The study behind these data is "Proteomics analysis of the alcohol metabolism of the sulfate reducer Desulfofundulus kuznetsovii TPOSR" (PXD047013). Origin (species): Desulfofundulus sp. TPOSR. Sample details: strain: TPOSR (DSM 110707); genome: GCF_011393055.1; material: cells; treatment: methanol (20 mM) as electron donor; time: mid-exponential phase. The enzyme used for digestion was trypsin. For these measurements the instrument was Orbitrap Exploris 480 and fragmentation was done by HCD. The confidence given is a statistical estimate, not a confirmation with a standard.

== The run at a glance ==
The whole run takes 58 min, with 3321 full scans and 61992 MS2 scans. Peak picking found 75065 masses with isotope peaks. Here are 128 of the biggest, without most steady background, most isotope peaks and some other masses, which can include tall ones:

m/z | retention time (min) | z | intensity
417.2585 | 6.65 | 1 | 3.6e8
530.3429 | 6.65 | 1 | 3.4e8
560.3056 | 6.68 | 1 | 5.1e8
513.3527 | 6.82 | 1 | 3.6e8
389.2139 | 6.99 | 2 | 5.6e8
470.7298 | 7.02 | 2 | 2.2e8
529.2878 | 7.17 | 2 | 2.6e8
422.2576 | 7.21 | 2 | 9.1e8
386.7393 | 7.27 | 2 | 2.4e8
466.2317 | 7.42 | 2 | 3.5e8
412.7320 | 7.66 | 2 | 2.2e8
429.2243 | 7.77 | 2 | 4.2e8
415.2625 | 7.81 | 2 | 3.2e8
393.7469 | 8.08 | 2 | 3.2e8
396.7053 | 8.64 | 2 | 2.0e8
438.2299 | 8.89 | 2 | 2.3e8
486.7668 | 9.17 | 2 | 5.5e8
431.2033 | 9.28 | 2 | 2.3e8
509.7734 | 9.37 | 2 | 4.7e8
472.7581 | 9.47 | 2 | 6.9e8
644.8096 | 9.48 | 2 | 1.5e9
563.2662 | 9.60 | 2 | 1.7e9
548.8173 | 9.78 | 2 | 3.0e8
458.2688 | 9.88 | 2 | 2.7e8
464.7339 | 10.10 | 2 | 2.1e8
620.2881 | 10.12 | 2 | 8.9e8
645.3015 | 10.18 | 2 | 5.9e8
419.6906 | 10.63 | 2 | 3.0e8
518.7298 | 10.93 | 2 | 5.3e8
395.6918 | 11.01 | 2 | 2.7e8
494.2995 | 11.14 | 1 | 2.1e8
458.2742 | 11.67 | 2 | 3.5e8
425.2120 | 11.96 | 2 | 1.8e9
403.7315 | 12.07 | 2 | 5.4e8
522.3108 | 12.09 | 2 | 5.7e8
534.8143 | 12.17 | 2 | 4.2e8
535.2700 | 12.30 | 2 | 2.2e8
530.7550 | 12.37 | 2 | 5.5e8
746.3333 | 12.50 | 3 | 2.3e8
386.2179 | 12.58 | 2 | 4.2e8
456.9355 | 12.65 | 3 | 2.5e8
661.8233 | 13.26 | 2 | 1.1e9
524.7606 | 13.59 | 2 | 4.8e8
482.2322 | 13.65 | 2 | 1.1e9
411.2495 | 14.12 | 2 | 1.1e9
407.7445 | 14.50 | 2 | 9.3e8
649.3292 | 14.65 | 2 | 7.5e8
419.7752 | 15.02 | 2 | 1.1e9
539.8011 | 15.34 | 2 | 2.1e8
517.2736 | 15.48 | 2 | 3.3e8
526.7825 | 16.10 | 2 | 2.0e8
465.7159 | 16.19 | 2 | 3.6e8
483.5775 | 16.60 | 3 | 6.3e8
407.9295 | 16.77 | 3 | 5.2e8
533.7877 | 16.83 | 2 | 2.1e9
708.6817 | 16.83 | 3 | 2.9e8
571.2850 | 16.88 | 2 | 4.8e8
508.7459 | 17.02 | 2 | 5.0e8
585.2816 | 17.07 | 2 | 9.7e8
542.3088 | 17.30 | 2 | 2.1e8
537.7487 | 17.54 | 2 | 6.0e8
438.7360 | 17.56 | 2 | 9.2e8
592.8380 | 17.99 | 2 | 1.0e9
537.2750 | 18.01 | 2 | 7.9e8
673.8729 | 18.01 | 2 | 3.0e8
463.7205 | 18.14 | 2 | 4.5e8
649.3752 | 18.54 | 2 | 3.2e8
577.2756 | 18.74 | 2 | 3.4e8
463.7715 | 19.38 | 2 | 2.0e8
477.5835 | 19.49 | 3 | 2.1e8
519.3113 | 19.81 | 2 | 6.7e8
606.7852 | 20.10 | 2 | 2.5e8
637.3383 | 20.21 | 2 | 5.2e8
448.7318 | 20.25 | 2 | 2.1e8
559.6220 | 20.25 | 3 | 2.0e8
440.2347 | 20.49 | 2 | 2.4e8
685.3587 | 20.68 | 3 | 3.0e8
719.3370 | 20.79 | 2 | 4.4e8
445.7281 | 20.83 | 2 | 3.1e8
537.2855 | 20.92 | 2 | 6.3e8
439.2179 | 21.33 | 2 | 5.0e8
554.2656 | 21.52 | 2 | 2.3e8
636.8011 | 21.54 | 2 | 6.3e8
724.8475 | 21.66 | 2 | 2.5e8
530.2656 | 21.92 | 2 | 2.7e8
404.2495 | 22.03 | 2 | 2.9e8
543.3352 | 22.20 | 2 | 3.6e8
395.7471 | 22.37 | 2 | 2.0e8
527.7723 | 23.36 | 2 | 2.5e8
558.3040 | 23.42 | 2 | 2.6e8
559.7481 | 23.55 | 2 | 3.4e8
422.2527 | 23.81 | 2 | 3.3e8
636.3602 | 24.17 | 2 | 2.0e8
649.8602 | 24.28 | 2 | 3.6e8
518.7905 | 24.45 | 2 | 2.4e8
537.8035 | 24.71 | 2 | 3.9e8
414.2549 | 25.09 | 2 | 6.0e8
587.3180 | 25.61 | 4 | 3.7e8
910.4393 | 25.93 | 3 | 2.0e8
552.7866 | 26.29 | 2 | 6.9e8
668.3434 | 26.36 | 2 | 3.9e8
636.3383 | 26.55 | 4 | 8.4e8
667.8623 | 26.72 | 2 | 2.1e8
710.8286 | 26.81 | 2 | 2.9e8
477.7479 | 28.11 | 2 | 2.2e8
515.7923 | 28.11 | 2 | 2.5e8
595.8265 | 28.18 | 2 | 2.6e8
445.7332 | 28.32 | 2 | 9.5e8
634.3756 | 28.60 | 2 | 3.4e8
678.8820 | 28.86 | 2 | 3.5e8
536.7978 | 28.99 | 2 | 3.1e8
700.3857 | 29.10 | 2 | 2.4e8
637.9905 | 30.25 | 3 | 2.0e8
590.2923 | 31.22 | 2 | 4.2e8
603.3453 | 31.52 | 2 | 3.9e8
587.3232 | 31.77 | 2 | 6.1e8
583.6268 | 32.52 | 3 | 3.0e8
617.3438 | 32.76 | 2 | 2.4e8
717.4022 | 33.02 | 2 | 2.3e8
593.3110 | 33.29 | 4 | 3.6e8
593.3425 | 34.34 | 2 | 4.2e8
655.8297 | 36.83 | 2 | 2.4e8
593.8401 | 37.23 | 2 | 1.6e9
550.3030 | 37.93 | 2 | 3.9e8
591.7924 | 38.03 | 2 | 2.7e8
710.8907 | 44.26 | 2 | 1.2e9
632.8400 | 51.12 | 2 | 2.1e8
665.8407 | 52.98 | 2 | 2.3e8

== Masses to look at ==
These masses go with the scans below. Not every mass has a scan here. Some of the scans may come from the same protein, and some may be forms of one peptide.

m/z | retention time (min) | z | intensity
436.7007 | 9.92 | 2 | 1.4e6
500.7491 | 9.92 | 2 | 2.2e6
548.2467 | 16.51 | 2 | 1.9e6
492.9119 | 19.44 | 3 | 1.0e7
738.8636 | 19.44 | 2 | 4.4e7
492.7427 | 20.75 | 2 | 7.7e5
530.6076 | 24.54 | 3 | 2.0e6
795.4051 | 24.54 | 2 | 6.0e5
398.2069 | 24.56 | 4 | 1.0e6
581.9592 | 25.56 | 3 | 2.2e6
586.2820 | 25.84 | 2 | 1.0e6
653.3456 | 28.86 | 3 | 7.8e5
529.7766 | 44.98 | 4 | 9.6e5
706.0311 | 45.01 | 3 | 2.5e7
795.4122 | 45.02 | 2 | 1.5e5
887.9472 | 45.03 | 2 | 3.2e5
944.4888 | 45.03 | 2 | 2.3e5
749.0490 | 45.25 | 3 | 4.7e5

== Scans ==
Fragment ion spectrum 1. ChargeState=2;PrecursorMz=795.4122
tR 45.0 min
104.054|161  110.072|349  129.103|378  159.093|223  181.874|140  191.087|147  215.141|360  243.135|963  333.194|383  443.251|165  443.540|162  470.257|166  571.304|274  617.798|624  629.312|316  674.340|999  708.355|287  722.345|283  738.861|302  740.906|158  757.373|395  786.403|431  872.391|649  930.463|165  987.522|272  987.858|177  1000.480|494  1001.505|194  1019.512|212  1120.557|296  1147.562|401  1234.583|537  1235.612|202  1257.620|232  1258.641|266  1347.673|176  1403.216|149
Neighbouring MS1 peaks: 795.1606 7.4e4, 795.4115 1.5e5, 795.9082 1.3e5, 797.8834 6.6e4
Fragment assignments: y2 +WK (333.194), y3 +H (470.257), y4 +T (571.304), y6 +GE (757.373), y7 +D (872.391), y8 +K (1000.480), y9 +F (1147.562), y10 +S (1234.583), y10 2+ (617.798), y11 +L (1347.673), y11 2+ (674.340), y12 2+ +E (738.861), b2 +LE (243.135), b4 +LS (443.251), b9 (1019.512), b10 +T (1120.557), b11 +H (1257.620), b11 2+ (629.312), b12 2+ +W (722.345), y1-H2O (129.103), b9-H2O (1001.505), a2 (215.141), p-H2O 2+ (786.403), H immonium (110.072), W immonium (159.093)
Proposed sequence: LELSFKDGETHWK
Posterior probability: 90%
From: Dissimilatory sulfite reductase alpha subunit (SAMN02745219_00872, A0A1M6D9M2, Desulfofundulus thermosubterraneus)

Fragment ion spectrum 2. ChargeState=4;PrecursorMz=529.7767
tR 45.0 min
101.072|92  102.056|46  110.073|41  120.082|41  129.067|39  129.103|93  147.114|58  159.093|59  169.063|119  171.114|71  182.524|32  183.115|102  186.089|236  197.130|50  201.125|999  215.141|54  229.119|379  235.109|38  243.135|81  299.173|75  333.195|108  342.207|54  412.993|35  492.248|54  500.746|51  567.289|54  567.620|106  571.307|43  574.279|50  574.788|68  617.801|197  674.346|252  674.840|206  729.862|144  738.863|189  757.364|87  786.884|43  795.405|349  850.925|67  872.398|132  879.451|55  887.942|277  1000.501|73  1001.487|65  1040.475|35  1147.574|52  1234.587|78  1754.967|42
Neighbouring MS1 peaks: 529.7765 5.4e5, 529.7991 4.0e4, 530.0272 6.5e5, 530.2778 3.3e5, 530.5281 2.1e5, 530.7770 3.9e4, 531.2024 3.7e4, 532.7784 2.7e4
Compared with scan 1, this peptide measures about 526.27 Da heavier. Recurring here: scan 1's y6, y7, y8, y9, y10, y10 2+, y11 2+ and y12 2+.
Fragment assignments: y1 +K (147.114), y2 +W (333.195), y4 +TH (571.307), y6 +GE (757.364), y7 +D (872.398), y8 +K (1000.501), y8 2+ (500.746), y9 +F (1147.574), y9 2+ (574.279), y10 +S (1234.587), y10 2+ (617.801), y11 2+ +L (674.346), y12 2+ +E (738.863), y13 2+ +L (795.405), y15 2+ +GQ (887.942), b2 +DL (229.119), b3 +L (342.207), y1-H2O (129.103), y12-H2O 2+ (729.862), y13-NH3 2+ (786.884), y14-NH3 2+ (850.925), y15-NH3 2+ (879.451), a2 (201.125), int(LG) (171.114), int(GQ) (186.089), int(LE-CO) (215.141), int(SF) (235.109), int(LE) (243.135), int(LGQ) (299.173), Q immonium (101.072), E immonium (102.056), H immonium (110.073), F immonium (120.082), W immonium (159.093)
Proposed sequence: DLLGQLELSFKDGETHWK
Posterior probability: 99%
From: Dissimilatory sulfite reductase alpha subunit (SAMN02745219_00872, A0A1M6D9M2, Desulfofundulus thermosubterraneus)

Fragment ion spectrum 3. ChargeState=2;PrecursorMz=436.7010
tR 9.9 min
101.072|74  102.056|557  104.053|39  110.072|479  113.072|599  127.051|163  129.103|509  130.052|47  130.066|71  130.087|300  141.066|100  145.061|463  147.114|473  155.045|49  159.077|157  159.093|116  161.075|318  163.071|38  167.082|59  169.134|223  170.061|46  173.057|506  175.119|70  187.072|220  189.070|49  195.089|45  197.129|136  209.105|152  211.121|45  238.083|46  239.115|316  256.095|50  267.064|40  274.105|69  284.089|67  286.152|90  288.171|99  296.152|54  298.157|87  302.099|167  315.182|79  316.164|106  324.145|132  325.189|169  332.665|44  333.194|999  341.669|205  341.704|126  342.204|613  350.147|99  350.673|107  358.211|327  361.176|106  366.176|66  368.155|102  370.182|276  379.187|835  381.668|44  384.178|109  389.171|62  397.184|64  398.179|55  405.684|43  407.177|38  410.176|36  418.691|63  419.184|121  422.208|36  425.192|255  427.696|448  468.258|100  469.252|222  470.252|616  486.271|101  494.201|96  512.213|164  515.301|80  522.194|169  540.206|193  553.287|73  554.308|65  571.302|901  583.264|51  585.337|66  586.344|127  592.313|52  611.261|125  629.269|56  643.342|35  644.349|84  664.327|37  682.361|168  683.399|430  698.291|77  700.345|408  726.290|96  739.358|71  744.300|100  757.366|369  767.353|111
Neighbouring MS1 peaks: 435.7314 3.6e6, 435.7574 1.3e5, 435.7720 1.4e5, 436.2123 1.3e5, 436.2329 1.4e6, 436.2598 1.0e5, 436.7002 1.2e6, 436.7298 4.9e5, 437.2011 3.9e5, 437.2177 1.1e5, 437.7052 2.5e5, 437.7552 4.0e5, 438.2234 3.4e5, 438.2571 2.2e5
Against scan 1, this peptide measures about 717.42 Da lighter. The peaks in common include scan 1's y2, y3, y4 and y6. Moved by the same mass: scan 1's b11 to 540.206 (b5 here).
Fragment assignments: y1 +K (147.114), y2 +W (333.194), y3 +H (470.252), y4 +T (571.302), y4 2+ (286.152), y5 +E (700.345), y5 2+ (350.673), y6 +G (757.366), y6 2+ (379.187), b2 +DG (173.057), b3 +E (302.099), b5 +TH (540.206), b6 +W (726.290), y1-H2O (129.103), y1-NH3 (130.087), y2-H2O (315.182), y2-NH3 (316.164), y4-H2O (553.287), y5-H2O 2+ (341.669), y6-H2O (739.358), y6-H2O 2+ (370.182), b2-H2O (155.045), b3-H2O (284.089), b5-H2O (522.194), a2 (145.061), a3 (274.105), a5 (512.213), a6 (698.291), p-H2O 2+ (427.696), int(GE-CO) (159.077), int(GE) (187.072), int(TH-CO) (211.121), int(TH) (239.115), int(HW-CO) (296.152), int(HW) (324.145), int(ETH-H2O) (350.147), int(ETH) (368.155), E immonium (102.056), H immonium (110.072), W immonium (159.093)
Proposed sequence: DGETHWK
Posterior probability: 99%
From: Dissimilatory sulfite reductase alpha subunit (SAMN02745219_00872, A0A1M6D9M2, Desulfofundulus thermosubterraneus)

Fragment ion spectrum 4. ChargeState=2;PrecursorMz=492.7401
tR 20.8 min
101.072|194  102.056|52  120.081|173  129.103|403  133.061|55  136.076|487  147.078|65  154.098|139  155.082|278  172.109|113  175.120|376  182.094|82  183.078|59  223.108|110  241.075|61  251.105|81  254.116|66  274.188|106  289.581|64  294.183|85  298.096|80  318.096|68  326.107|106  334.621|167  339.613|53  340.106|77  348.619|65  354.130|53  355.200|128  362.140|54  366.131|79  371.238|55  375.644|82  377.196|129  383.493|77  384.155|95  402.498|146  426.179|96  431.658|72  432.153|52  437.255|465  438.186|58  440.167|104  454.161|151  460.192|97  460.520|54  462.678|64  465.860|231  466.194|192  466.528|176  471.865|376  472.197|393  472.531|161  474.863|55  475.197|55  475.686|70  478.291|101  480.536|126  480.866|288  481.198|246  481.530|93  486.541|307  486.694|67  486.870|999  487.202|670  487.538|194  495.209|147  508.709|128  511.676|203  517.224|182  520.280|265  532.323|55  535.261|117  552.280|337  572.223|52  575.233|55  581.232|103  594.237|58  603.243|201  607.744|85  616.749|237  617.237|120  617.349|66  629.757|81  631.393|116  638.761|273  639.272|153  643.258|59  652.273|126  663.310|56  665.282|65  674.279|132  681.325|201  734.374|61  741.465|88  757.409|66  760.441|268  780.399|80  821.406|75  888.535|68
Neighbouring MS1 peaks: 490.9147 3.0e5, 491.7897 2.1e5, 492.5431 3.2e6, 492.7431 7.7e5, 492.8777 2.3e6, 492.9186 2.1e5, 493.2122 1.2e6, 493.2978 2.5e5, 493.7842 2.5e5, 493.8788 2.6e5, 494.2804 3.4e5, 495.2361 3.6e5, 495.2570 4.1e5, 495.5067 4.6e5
Fragment assignments: y2 +KF (294.183), y4 +PE (520.280), y6 +DV (734.374), y7 +S (821.406), b2 +YS (251.105), b3 +D (366.131), a2 (223.108), E immonium (102.056), F immonium (120.081), Y immonium (136.076)
Proposed sequence: YSDVPEKF
Posterior probability: 60%
From: Dissimilatory sulfite reductase alpha subunit (SAMN02745219_00872, A0A1M6D9M2, Desulfofundulus thermosubterraneus), if the peptide is right

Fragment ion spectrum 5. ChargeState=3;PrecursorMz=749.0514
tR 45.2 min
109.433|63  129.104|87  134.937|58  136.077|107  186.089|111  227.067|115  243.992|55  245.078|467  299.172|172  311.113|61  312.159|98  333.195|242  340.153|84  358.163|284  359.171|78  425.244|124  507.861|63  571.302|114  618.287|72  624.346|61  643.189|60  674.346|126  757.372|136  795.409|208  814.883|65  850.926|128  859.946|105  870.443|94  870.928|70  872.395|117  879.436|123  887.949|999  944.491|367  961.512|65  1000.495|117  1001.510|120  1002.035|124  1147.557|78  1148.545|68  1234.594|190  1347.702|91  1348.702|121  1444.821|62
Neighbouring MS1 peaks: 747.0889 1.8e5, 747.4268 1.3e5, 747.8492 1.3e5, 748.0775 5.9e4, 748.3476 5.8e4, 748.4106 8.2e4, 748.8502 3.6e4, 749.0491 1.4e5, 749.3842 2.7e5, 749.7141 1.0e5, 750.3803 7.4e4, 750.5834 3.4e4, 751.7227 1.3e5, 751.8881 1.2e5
Relative to scan 2, the neutral mass is about 129.05 Da heavier. Shared peaks include that scan's y6, y7, y8, y9, y10, y11 2+, y13 2+ and y15 2+.
Fragment assignments: y2 +WK (333.195), y4 +TH (571.302), y6 +GE (757.372), y7 +D (872.395), y8 +K (1000.495), y9 +F (1147.557), y10 +S (1234.594), y11 2+ +L (674.346), y13 2+ +LE (795.409), y15 2+ +GQ (887.949), y16 2+ +L (944.491), b2 +ED (245.078), b3 +L (358.163), y1-H2O (129.104), y14-NH3 2+ (850.926), b2-H2O (227.067), b3-H2O (340.153), b16-H2O 2+ (879.436), int(GQ) (186.089), int(LGQ) (299.172)
Proposed sequence: EDLLGQLELSFKDGETHWK
Posterior probability: 90%
From: Dissimilatory sulfite reductase alpha subunit (SAMN02745219_00872, A0A1M6D9M2, Desulfofundulus thermosubterraneus)

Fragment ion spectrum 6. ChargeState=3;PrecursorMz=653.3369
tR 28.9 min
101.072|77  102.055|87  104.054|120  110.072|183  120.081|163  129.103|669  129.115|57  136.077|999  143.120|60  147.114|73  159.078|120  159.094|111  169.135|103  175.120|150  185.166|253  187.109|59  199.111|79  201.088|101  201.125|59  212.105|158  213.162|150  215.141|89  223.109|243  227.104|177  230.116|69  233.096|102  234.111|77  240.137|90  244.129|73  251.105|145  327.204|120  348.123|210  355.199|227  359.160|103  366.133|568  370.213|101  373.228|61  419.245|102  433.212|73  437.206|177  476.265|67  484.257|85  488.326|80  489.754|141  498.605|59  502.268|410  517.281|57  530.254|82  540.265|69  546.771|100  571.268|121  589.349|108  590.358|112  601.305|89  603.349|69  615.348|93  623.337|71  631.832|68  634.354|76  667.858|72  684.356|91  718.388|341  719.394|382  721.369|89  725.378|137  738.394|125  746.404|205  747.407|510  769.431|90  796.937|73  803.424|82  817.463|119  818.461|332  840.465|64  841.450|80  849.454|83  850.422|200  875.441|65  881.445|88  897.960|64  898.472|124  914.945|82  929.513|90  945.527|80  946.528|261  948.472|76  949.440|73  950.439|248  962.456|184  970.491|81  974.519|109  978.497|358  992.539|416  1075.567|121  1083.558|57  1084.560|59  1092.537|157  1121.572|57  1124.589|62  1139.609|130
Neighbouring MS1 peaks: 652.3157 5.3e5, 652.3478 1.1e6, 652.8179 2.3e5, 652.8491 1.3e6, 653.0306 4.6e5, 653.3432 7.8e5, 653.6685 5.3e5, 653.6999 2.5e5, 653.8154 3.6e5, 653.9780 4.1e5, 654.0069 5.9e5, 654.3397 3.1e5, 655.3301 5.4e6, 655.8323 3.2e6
Fragment assignments: y3 +HTI (370.213), y4 +F (517.281), y6 +AH (725.378), y9 +PGI (992.539), y10 +F (1139.609), y11 2+ +K (634.354), y13 2+ +PE (747.407), y14 2+ +V (796.937), y16 2+ +SD (897.960), b2 +YS (251.105), b3 +D (366.133), b13 2+ (721.369), y2-H2O (215.141), y9-H2O (974.519), y13-H2O 2+ (738.394), b2-H2O (233.096), b3-H2O (348.123), b8-NH3 (949.440), a2 (223.109), int(PEK) (355.199), int(KFP) (373.228), int(PGIAH) (476.265), int(PEKF) (502.268), int(PGIAHF) (623.337), E immonium (102.055), H immonium (110.072), F immonium (120.081), Y immonium (136.077)
Proposed sequence: YSDVPEKFPGIAHFHTI
Posterior probability: 99%
From: Dissimilatory sulfite reductase alpha subunit (SAMN02745219_00872, A0A1M6D9M2, Desulfofundulus thermosubterraneus)

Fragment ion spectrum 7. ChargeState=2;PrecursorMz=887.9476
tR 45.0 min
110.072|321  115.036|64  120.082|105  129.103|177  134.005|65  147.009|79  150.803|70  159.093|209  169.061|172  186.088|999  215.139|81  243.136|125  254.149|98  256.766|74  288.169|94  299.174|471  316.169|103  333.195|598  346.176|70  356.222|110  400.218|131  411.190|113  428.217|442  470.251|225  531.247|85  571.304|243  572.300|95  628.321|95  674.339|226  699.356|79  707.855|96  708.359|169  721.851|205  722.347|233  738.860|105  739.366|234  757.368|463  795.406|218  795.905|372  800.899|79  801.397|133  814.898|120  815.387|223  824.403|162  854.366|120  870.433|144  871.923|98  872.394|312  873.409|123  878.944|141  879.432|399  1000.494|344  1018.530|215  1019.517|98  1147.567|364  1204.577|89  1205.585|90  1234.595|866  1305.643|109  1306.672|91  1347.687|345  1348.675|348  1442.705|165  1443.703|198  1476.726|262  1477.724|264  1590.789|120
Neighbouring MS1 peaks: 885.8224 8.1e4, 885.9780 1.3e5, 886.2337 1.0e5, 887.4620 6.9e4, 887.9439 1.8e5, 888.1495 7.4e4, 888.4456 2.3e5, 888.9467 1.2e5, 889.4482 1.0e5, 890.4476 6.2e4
Against scan 1, the neutral mass is about 185.07 Da heavier. Shared peaks include that scan's y6, y7, y8, y9, y10, y11, y11 2+ and y12 2+. Shifted by that mass, divided by the ion's charge: that scan's b2 to 428.217 (b4 here), b10 to 1305.643 (b12 here), b11 to 1442.705 (b13 here), b11 2+ to 721.851 (b13 2+ here), b12 2+ to 814.898 (b14 2+ here).
Fragment assignments: y2 +WK (333.195), y3 +H (470.251), y4 +T (571.304), y6 +GE (757.368), y7 +D (872.394), y8 +K (1000.494), y9 +F (1147.567), y10 +S (1234.595), y11 +L (1347.687), y11 2+ (674.339), y12 +E (1476.726), y12 2+ (738.860), y13 2+ +L (795.406), b2 +GQ (186.088), b3 +L (299.174), b4 +E (428.217), b9 (1018.530), b12 +GET (1305.643), b13 +H (1442.705), b13 2+ (721.851), b14 2+ +W (814.898), y1-H2O (129.103), y2-NH3 (316.169), y6-H2O (739.366), b2-NH3 (169.061), b4-NH3 (411.190), p-H2O 2+ (878.944), p-NH3 2+ (879.432), int(LE-CO) (215.139), int(LE) (243.136), int(LEL) (356.222), H immonium (110.072), F immonium (120.082), W immonium (159.093), b13 2+ 13C (722.347), y13 2+ 13C (795.905), b13 13C (1443.703), y12 13C (1477.724)
Proposed sequence: GQLELSFKDGETHWK
Posterior probability: 99%
From: Dissimilatory sulfite reductase alpha subunit (SAMN02745219_00872, A0A1M6D9M2, Desulfofundulus thermosubterraneus)

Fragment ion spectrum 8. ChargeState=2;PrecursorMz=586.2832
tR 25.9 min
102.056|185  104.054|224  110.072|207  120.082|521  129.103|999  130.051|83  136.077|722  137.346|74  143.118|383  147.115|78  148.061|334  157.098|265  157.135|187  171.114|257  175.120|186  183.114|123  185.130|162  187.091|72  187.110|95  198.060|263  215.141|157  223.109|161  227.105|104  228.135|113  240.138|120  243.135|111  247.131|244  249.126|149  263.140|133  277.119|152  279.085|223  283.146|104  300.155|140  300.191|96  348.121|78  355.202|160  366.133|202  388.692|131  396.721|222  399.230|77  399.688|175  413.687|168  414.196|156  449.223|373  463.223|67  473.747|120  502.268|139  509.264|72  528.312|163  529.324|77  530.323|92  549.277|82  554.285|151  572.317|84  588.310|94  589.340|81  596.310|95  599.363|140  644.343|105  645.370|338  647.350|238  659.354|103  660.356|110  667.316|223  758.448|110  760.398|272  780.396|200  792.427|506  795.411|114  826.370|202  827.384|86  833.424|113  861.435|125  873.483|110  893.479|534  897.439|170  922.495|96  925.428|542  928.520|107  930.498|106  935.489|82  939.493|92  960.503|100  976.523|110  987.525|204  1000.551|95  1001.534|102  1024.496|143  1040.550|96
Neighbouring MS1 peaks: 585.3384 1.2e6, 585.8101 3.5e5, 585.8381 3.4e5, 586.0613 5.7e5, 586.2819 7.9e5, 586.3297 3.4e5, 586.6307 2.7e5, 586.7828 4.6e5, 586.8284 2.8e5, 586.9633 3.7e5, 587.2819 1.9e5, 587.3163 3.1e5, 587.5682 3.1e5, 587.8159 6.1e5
Fragment assignments: y1 +E (148.061), y2 +V (247.131), y4 +YV (509.264), y6 +DR (780.396), y7 +I (893.479), b2 +M[+15.9949]M (279.085), b6 (826.370), b6 2+ (413.687), b7 +V (925.428), b7 2+ (463.223), b8 +V (1024.496), y1-H2O (130.051), y5-H2O (647.350), b7-CH4SO (861.435), b8-CH4SO (960.503), a7 (897.439), p-CH4SO 2+ (554.285), E immonium (102.056), M immonium (104.054), Y immonium (136.077)
Proposed sequence: M[+15.9949]MIDRYVVE
Posterior probability: 65%
Not ruled out: MM[+15.9949]IDRYVVE (35%)
The fragments leave the site open.
From: Dissimilatory sulfite reductase alpha subunit (SAMN02745219_00872, A0A1M6D9M2, Desulfofundulus thermosubterraneus)

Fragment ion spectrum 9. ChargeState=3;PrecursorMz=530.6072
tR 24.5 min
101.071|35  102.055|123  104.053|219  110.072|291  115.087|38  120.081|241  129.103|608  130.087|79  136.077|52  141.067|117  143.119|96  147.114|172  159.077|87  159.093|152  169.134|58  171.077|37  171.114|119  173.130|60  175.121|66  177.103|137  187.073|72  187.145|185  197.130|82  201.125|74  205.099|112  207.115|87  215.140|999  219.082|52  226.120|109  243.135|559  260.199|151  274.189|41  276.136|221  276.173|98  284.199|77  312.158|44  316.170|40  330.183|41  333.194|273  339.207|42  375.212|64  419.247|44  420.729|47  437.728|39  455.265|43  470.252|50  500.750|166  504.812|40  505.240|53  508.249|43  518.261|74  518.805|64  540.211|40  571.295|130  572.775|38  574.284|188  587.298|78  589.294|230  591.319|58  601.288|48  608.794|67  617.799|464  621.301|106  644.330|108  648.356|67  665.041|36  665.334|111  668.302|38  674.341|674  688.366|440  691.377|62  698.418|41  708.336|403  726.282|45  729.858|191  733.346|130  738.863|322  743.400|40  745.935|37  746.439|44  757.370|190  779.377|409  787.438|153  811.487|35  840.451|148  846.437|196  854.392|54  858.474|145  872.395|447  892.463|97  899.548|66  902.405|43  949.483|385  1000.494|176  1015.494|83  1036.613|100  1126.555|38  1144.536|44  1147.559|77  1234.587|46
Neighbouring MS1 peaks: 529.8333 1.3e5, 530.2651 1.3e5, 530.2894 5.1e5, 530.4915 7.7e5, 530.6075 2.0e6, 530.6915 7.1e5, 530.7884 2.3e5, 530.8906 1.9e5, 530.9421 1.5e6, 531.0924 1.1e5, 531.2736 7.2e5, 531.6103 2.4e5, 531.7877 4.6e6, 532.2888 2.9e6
Same neutral mass as scan 1, at another charge, but 20 min earlier. Recurring here: scan 1's y6, y7, y8, y9, y10, y10 2+, y11 2+ and y12 2+.
Fragment assignments: y1 +K (147.114), y2 +W (333.194), y3 +H (470.252), y6 +GET (757.370), y7 +D (872.395), y8 +K (1000.494), y8 2+ (500.750), y9 +F (1147.559), y9 2+ (574.284), y10 +S (1234.587), y10 2+ (617.799), y11 2+ +L (674.341), y12 2+ +E (738.863), b2 +LE (243.135), y1-H2O (129.103), y1-NH3 (130.087), y2-NH3 (316.170), y7-H2O (854.392), y10-H2O 2+ (608.794), y11-H2O 2+ (665.334), y12-H2O 2+ (729.858), a2 (215.140), int(GE-CO) (159.077), int(LS-CO) (173.130), int(GE) (187.073), int(LS) (201.125), int(FK) (276.173), E immonium (102.055), H immonium (110.072), F immonium (120.081), W immonium (159.093)
Proposed sequence: LELSFKDGETHWK
Posterior probability: 99%
From: Dissimilatory sulfite reductase alpha subunit (SAMN02745219_00872, A0A1M6D9M2, Desulfofundulus thermosubterraneus)

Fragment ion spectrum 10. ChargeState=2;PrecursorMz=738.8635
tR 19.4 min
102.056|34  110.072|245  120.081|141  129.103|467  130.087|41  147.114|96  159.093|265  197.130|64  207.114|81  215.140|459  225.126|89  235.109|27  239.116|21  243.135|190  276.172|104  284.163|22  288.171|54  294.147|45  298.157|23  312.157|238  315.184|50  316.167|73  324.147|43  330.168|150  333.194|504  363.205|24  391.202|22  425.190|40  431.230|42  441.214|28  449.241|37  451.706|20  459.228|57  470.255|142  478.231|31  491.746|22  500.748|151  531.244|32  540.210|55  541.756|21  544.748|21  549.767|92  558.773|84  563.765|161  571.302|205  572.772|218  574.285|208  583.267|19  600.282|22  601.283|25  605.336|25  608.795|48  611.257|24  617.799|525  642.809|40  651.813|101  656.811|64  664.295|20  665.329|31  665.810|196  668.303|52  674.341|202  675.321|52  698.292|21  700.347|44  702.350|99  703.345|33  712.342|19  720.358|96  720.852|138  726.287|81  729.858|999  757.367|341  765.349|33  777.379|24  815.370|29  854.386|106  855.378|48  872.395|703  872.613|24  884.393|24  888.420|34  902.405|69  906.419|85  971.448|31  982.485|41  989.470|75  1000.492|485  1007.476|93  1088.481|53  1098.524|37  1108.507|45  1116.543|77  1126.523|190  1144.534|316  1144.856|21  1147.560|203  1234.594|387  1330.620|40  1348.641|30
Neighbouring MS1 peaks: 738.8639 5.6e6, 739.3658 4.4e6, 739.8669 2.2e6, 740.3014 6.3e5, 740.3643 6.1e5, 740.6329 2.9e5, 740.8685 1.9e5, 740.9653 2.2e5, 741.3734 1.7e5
Against scan 9, the neutral mass is about 113.09 Da lighter. Recurring here: scan 9's y7, y8, y8 2+, y9, y9 2+, y10, y10 2+ and y11 2+.
Fragment assignments: y1 +K (147.114), y2 +W (333.194), y3 +H (470.255), y4 +T (571.302), y5 +E (700.347), y6 +G (757.367), y7 +D (872.395), y8 +K (1000.492), y8 2+ (500.748), y9 +F (1147.560), y9 2+ (574.285), y10 +S (1234.594), y10 2+ (617.799), y11 2+ +L (674.341), b2 +EL (243.135), b3 +S (330.168), b5 +FK (605.336), b6 +D (720.358), b7 +G (777.379), b8 +E (906.419), b9 +T (1007.476), b10 +H (1144.534), b10 2+ (572.772), b11 +W (1330.620), b11 2+ (665.810), y1-H2O (129.103), y1-NH3 (130.087), y2-H2O (315.184), y2-NH3 (316.167), y7-H2O (854.386), y8-H2O (982.485), y8-H2O 2+ (491.746), y10-H2O 2+ (608.795), b2-H2O (225.126), b3-H2O (312.157), b4-H2O (459.228), b6-H2O (702.350), b8-H2O (888.420), b9-H2O (989.470), b10-H2O (1126.523), b10-H2O 2+ (563.765), b11-H2O 2+ (656.811), a1 (102.056), a2 (215.140), a10 (1116.543), p-H2O 2+ (729.858), int(SF-CO) (207.114), int(SF) (235.109), int(TH) (239.116), int(FK) (276.172), int(HW) (324.147), int(SFK) (363.205), int(FKD) (391.202), int(SFKD) (478.231), H immonium (110.072), F immonium (120.081), W immonium (159.093)
Proposed sequence: ELSFKDGETHWK
Posterior probability: 99%
From: Dissimilatory sulfite reductase alpha subunit (SAMN02745219_00872, A0A1M6D9M2, Desulfofundulus thermosubterraneus)

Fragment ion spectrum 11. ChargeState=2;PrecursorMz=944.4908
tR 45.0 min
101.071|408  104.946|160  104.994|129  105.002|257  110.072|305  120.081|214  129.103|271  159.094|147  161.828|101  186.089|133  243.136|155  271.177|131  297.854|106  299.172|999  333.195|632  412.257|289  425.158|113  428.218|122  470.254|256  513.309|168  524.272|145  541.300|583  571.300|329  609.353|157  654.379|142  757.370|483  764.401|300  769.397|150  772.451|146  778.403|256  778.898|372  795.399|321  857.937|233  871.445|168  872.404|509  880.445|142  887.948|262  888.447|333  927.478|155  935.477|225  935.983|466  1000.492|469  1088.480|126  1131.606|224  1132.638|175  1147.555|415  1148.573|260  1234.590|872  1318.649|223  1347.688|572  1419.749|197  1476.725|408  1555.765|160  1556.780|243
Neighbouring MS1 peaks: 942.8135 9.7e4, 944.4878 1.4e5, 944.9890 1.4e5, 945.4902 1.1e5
Compared with scan 7, the neutral mass is about 113.09 Da heavier. The two peak together, so the shorter may have broken off the longer in the ion source. The peaks in common include scan 7's y6, y7, y8, y9, y10, y11, y12 and y13 2+. Shifted by that mass: scan 7's b2 to 299.172 (b3 here), b3 to 412.257 (b4 here), b4 to 541.300 (b5 here), b9 to 1131.606 (b10 here), b13 to 1555.765 (b14 here).
Fragment assignments: y2 +WK (333.195), y3 +H (470.254), y4 +T (571.300), y6 +GE (757.370), y7 +D (872.404), y8 +K (1000.492), y9 +F (1147.555), y10 +S (1234.590), y11 +L (1347.688), y12 +E (1476.725), y13 2+ +L (795.399), y15 2+ +GQ (887.948), b3 +LGQ (299.172), b4 +L (412.257), b5 +E (541.300), b6 +L (654.379), b10 (1131.606), b14 (1555.765), b14 2+ (778.403), b15 2+ +W (871.445), y1-H2O (129.103), b5-NH3 (524.272), b14-H2O 2+ (769.397), a3 (271.177), a5 (513.309), p-H2O 2+ (935.477), p-NH3 2+ (935.983), int(GQ) (186.089), int(LE) (243.136), int(GQLE) (428.218), Q immonium (101.071), H immonium (110.072), F immonium (120.081), W immonium (159.094), b14 2+ 13C (778.898), y15 2+ 13C (888.447), b14 13C (1556.780)
Proposed sequence: LGQLELSFKDGETHWK
Posterior probability: 99%
From: Dissimilatory sulfite reductase alpha subunit (SAMN02745219_00872, A0A1M6D9M2, Desulfofundulus thermosubterraneus)

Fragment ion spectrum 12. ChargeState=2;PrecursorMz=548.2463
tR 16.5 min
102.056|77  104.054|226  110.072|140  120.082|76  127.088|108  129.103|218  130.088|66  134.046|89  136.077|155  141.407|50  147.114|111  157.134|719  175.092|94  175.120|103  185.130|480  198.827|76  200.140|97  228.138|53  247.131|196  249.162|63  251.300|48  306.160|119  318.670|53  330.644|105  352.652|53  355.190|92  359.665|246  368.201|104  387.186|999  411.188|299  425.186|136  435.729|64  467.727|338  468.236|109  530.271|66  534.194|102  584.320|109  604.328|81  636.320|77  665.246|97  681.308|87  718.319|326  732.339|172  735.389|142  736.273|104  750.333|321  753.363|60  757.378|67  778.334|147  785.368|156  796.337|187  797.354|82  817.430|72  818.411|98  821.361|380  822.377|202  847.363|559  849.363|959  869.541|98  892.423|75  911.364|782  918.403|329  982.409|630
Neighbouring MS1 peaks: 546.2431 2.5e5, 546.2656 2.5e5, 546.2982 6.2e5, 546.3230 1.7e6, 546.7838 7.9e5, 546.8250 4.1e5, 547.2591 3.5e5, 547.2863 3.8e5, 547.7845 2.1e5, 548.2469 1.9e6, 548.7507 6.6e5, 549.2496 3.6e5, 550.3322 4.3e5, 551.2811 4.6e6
Fragment assignments: y1 +D (134.046), y2 +I (247.131), y5 +RM[+15.9949]M (681.308), y6 +D (796.337), y7 +D (911.364), y8 +A (982.409), b2 +LA (185.130), b6 (718.319), b6 2+ (359.665), b7 +M (849.363), b7 2+ (425.186), y6-CH4SO (732.339), y6-H2O (778.334), y7-CH4SO (847.363), y8-CH4SO (918.403), b7-CH4SO (785.368), a2 (157.134), M immonium (104.054)
Proposed sequence: LADDRM[+15.9949]MID
Posterior probability: 98%
From: Dissimilatory sulfite reductase alpha subunit (SAMN02745219_00872, A0A1M6D9M2, Desulfofundulus thermosubterraneus)

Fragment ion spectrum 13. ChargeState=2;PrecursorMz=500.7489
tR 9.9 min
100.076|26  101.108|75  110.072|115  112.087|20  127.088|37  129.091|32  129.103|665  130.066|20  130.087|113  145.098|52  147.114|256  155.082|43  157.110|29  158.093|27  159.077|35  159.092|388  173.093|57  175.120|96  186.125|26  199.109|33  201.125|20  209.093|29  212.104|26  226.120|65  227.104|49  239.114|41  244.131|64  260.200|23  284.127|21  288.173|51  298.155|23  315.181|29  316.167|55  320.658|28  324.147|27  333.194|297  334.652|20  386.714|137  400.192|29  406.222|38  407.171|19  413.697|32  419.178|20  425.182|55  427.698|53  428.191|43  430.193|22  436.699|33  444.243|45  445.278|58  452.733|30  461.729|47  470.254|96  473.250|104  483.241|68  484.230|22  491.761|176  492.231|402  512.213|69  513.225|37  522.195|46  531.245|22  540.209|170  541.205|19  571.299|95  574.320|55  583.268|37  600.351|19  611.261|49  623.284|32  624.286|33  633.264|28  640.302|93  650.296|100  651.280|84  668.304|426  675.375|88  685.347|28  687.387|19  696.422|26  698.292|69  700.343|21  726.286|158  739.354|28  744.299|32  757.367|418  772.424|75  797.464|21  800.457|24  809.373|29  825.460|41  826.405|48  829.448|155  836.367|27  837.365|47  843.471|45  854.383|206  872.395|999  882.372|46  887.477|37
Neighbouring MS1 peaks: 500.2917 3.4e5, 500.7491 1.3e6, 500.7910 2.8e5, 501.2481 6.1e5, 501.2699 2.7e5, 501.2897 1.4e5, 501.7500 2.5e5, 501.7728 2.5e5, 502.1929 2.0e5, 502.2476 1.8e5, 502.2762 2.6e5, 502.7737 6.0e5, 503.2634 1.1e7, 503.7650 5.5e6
Compared with scan 3, the neutral mass is about 128.10 Da heavier. Recurring here: scan 3's y1, y2, y3, y4, y5 and y6. Shifted by that mass: scan 3's b3 to 430.193 (b4 here), b5 to 668.304 (b6 here), b6 to 854.383 (b7 here).
Fragment assignments: y1 +K (147.114), y2 +W (333.194), y3 +H (470.254), y4 +T (571.299), y5 +E (700.343), y6 +G (757.367), y7 +D (872.395), y7 2+ (436.699), b2 +KD (244.131), b4 +GE (430.193), b5 +T (531.245), b6 +H (668.304), b6 2+ (334.652), b7 +W (854.383), b7 2+ (427.698), y1-H2O (129.103), y1-NH3 (130.087), y2-H2O (315.181), y2-NH3 (316.167), y6-H2O (739.354), y7-NH3 2+ (428.191), b2-H2O (226.120), b2-NH3 (227.104), b3-NH3 (284.127), b6-H2O (650.296), b6-NH3 (651.280), b7-H2O (836.367), b7-NH3 (837.365), b7-NH3 2+ (419.178), a1 (101.108), p-NH3 2+ (492.231), int(TH) (239.114), int(HW) (324.147), int(GETH) (425.182), H immonium (110.072), W immonium (159.092)
Proposed sequence: KDGETHWK
Posterior probability: 99%
From: Dissimilatory sulfite reductase alpha subunit (SAMN02745219_00872, A0A1M6D9M2, Desulfofundulus thermosubterraneus)

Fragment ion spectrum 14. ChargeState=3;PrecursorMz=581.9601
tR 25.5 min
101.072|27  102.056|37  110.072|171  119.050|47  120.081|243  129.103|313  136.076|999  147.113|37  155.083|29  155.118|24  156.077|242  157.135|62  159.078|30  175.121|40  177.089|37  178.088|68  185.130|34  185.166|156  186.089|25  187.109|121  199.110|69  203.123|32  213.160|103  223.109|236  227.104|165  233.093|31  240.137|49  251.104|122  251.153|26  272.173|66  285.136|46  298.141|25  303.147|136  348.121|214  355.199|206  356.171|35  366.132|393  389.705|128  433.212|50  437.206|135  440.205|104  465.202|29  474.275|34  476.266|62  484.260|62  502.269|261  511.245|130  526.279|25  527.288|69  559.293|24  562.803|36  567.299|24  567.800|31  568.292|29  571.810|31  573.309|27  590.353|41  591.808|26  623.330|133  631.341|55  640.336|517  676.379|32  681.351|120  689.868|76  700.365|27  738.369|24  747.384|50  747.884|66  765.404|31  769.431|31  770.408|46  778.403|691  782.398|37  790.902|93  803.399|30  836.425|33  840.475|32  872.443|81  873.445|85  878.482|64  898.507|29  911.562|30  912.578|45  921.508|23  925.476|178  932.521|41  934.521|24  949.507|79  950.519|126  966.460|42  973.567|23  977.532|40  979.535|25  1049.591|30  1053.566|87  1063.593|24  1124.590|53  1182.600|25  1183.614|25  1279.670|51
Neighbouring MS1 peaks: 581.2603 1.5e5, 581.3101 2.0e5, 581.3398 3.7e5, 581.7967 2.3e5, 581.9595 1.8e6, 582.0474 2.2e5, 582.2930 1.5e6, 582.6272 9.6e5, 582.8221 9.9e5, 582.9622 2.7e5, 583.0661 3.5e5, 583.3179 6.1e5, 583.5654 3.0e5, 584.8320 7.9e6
Compared with scan 6, this peptide measures about 214.13 Da lighter. Recurring here: scan 6's b2 and b3. Moved by the same mass: that scan's y3 to 156.077 (y1 here), y4 to 303.147 (y2 here), y6 to 511.245 (y4 here), y9 to 778.403 (y7 here), y10 to 925.476 (y8 here).
Fragment assignments: y1 +H (156.077), y2 +F (303.147), y3 +H (440.205), y4 +A (511.245), y6 +GI (681.351), y7 +P (778.403), y7 2+ (389.705), y8 +F (925.476), y9 +K (1053.566), y9 2+ (527.288), y10 +E (1182.600), y10 2+ (591.808), y11 +P (1279.670), y11 2+ (640.336), y12 2+ +V (689.868), y13 2+ +D (747.384), y14 2+ +S (790.902), b2 +YS (251.104), b3 +D (366.132), b4 +V (465.202), b8 (966.460), y2-H2O (285.136), y13-H2O 2+ (738.369), b2-H2O (233.093), b3-H2O (348.121), a2 (223.109), a4 (437.206), int(PG) (155.083), int(IA-CO) (157.135), int(IA) (185.130), int(PE-CO) (199.110), int(PE) (227.104), int(PEK) (355.199), int(AHF) (356.171), int(PGIAH) (476.266), int(PEKF) (502.269), int(PGIAHF) (623.330), E immonium (102.056), H immonium (110.072), F immonium (120.081), Y immonium (136.076), y13 2+ 13C (747.884)
Proposed sequence: YSDVPEKFPGIAHFH
Posterior probability: 99%
From: Dissimilatory sulfite reductase alpha subunit (SAMN02745219_00872, A0A1M6D9M2, Desulfofundulus thermosubterraneus)

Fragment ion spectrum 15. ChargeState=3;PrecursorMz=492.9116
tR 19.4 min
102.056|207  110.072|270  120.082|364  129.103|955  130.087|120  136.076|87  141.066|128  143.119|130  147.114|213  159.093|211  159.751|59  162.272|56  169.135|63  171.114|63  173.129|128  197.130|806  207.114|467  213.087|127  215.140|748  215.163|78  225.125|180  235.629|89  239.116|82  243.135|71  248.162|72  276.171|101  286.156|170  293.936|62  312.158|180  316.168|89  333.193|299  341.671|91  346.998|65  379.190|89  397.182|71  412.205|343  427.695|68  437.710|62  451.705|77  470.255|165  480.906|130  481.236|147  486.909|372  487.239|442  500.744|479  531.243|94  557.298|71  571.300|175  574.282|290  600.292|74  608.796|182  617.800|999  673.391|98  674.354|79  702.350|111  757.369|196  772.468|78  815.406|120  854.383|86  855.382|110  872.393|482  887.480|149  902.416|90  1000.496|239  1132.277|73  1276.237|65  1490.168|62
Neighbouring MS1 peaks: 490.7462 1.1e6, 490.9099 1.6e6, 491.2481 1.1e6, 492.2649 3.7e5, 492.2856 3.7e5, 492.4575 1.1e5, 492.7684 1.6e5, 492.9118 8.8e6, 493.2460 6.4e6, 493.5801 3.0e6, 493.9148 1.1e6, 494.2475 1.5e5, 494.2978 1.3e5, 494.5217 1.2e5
The same neutral mass as scan 10, in a different charge state and at about the same time. Shared peaks include that scan's y4, y6, y7, y8, y8 2+, y9 2+, y10 2+ and y11 2+.
Fragment assignments: y1 +K (147.114), y2 +W (333.193), y3 +H (470.255), y3 2+ (235.629), y4 +T (571.300), y4 2+ (286.156), y6 +GE (757.369), y6 2+ (379.190), y7 +D (872.393), y8 +K (1000.496), y8 2+ (500.744), y9 2+ +F (574.282), y10 2+ +S (617.800), y10 3+ (412.205), y11 2+ +L (674.354), b2 +EL (243.135), y1-H2O (129.103), y1-NH3 (130.087), y2-NH3 (316.168), y5-H2O 2+ (341.671), y7-H2O (854.383), y7-NH3 (855.382), y7-H2O 2+ (427.695), y10-H2O 2+ (608.796), b2-H2O (225.125), b3-H2O (312.158), b6-H2O (702.350), a1 (102.056), a2 (215.140), p-H2O 3+ (486.909), p-NH3 3+ (487.239), int(TH) (239.116), int(FK) (276.171), H immonium (110.072), F immonium (120.082), W immonium (159.093)
Proposed sequence: ELSFKDGETHWK
Posterior probability: 99%
From: Dissimilatory sulfite reductase alpha subunit (SAMN02745219_00872, A0A1M6D9M2, Desulfofundulus thermosubterraneus)

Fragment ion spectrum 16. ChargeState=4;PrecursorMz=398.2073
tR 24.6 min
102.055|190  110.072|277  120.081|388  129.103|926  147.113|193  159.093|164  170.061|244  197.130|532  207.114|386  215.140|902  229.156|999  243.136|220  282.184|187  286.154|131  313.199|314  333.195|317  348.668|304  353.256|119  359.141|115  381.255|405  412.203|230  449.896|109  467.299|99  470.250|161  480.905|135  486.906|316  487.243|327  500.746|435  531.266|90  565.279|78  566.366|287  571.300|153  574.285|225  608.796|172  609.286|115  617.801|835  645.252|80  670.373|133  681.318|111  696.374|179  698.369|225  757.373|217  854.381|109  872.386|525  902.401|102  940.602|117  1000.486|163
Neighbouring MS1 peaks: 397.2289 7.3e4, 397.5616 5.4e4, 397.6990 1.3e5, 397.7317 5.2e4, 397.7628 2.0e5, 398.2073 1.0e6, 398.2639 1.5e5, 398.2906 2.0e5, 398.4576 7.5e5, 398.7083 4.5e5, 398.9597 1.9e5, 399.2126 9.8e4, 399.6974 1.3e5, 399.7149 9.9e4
The same neutral mass as scan 9, in a different charge state and at about the same time. Recurring here: scan 9's y2, y3, y6, y7, y8, y8 2+, y9 2+ and y10 2+.
Fragment assignments: y1 +K (147.113), y2 +W (333.195), y3 +H (470.250), y4 +T (571.300), y4 2+ (286.154), y6 +GE (757.373), y7 +D (872.386), y8 +K (1000.486), y8 2+ (500.746), y9 2+ +F (574.285), y10 2+ +S (617.801), y10 3+ (412.203), y11 3+ +L (449.896), b2 +LE (243.136), y1-H2O (129.103), y7-H2O (854.381), y9-H2O 2+ (565.279), y10-H2O 2+ (608.796), y10-NH3 2+ (609.286), a2 (215.140), E immonium (102.055), H immonium (110.072), F immonium (120.081), W immonium (159.093)
Proposed sequence: LELSFKDGETHWK
Posterior probability: 99%
From: Dissimilatory sulfite reductase alpha subunit (SAMN02745219_00872, A0A1M6D9M2, Desulfofundulus thermosubterraneus)

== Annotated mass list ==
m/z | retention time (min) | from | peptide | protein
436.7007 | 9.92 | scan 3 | DGETHWK | Dissimilatory sulfite reductase alpha subunit (A0A1M6D9M2)
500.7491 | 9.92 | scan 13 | KDGETHWK | Dissimilatory sulfite reductase alpha subunit (A0A1M6D9M2)
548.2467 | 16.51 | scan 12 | LADDRM[+15.9949]MID | Dissimilatory sulfite reductase alpha subunit (A0A1M6D9M2)
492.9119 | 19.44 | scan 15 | ELSFKDGETHWK | Dissimilatory sulfite reductase alpha subunit (A0A1M6D9M2)
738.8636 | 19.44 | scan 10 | ELSFKDGETHWK | Dissimilatory sulfite reductase alpha subunit (A0A1M6D9M2)
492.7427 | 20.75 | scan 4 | YSDVPEKF (uncertain) | Dissimilatory sulfite reductase alpha subunit (A0A1M6D9M2), if the peptide is right
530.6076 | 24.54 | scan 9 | LELSFKDGETHWK | Dissimilatory sulfite reductase alpha subunit (A0A1M6D9M2)
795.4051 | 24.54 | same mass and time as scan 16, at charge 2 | LELSFKDGETHWK | Dissimilatory sulfite reductase alpha subunit (A0A1M6D9M2)
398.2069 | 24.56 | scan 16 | LELSFKDGETHWK | Dissimilatory sulfite reductase alpha subunit (A0A1M6D9M2)
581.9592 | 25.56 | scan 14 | YSDVPEKFPGIAHFH | Dissimilatory sulfite reductase alpha subunit (A0A1M6D9M2)
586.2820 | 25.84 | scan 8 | M[+15.9949]MIDRYVVE (site uncertain) | Dissimilatory sulfite reductase alpha subunit (A0A1M6D9M2)
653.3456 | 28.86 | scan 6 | YSDVPEKFPGIAHFHTI | Dissimilatory sulfite reductase alpha subunit (A0A1M6D9M2)
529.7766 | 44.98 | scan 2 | DLLGQLELSFKDGETHWK | Dissimilatory sulfite reductase alpha subunit (A0A1M6D9M2)
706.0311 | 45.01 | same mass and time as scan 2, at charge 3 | DLLGQLELSFKDGETHWK | Dissimilatory sulfite reductase alpha subunit (A0A1M6D9M2)
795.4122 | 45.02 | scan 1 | LELSFKDGETHWK | Dissimilatory sulfite reductase alpha subunit (A0A1M6D9M2)
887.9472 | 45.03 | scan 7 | GQLELSFKDGETHWK | Dissimilatory sulfite reductase alpha subunit (A0A1M6D9M2)
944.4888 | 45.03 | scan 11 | LGQLELSFKDGETHWK | Dissimilatory sulfite reductase alpha subunit (A0A1M6D9M2)
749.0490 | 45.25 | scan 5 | EDLLGQLELSFKDGETHWK | Dissimilatory sulfite reductase alpha subunit (A0A1M6D9M2)

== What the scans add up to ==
- Scans 1, 2, 3, 5, 6, 7, 8, 9, 10, 11, 12, 13, 14, 15 and 16: 12 peptides of Dissimilatory sulfite reductase alpha subunit (SAMN02745219_00872, A0A1M6D9M2, Desulfofundulus thermosubterraneus). These scans cover residues 69-100 and 118-134 of its 471 residues. Scan 4 may belong here too.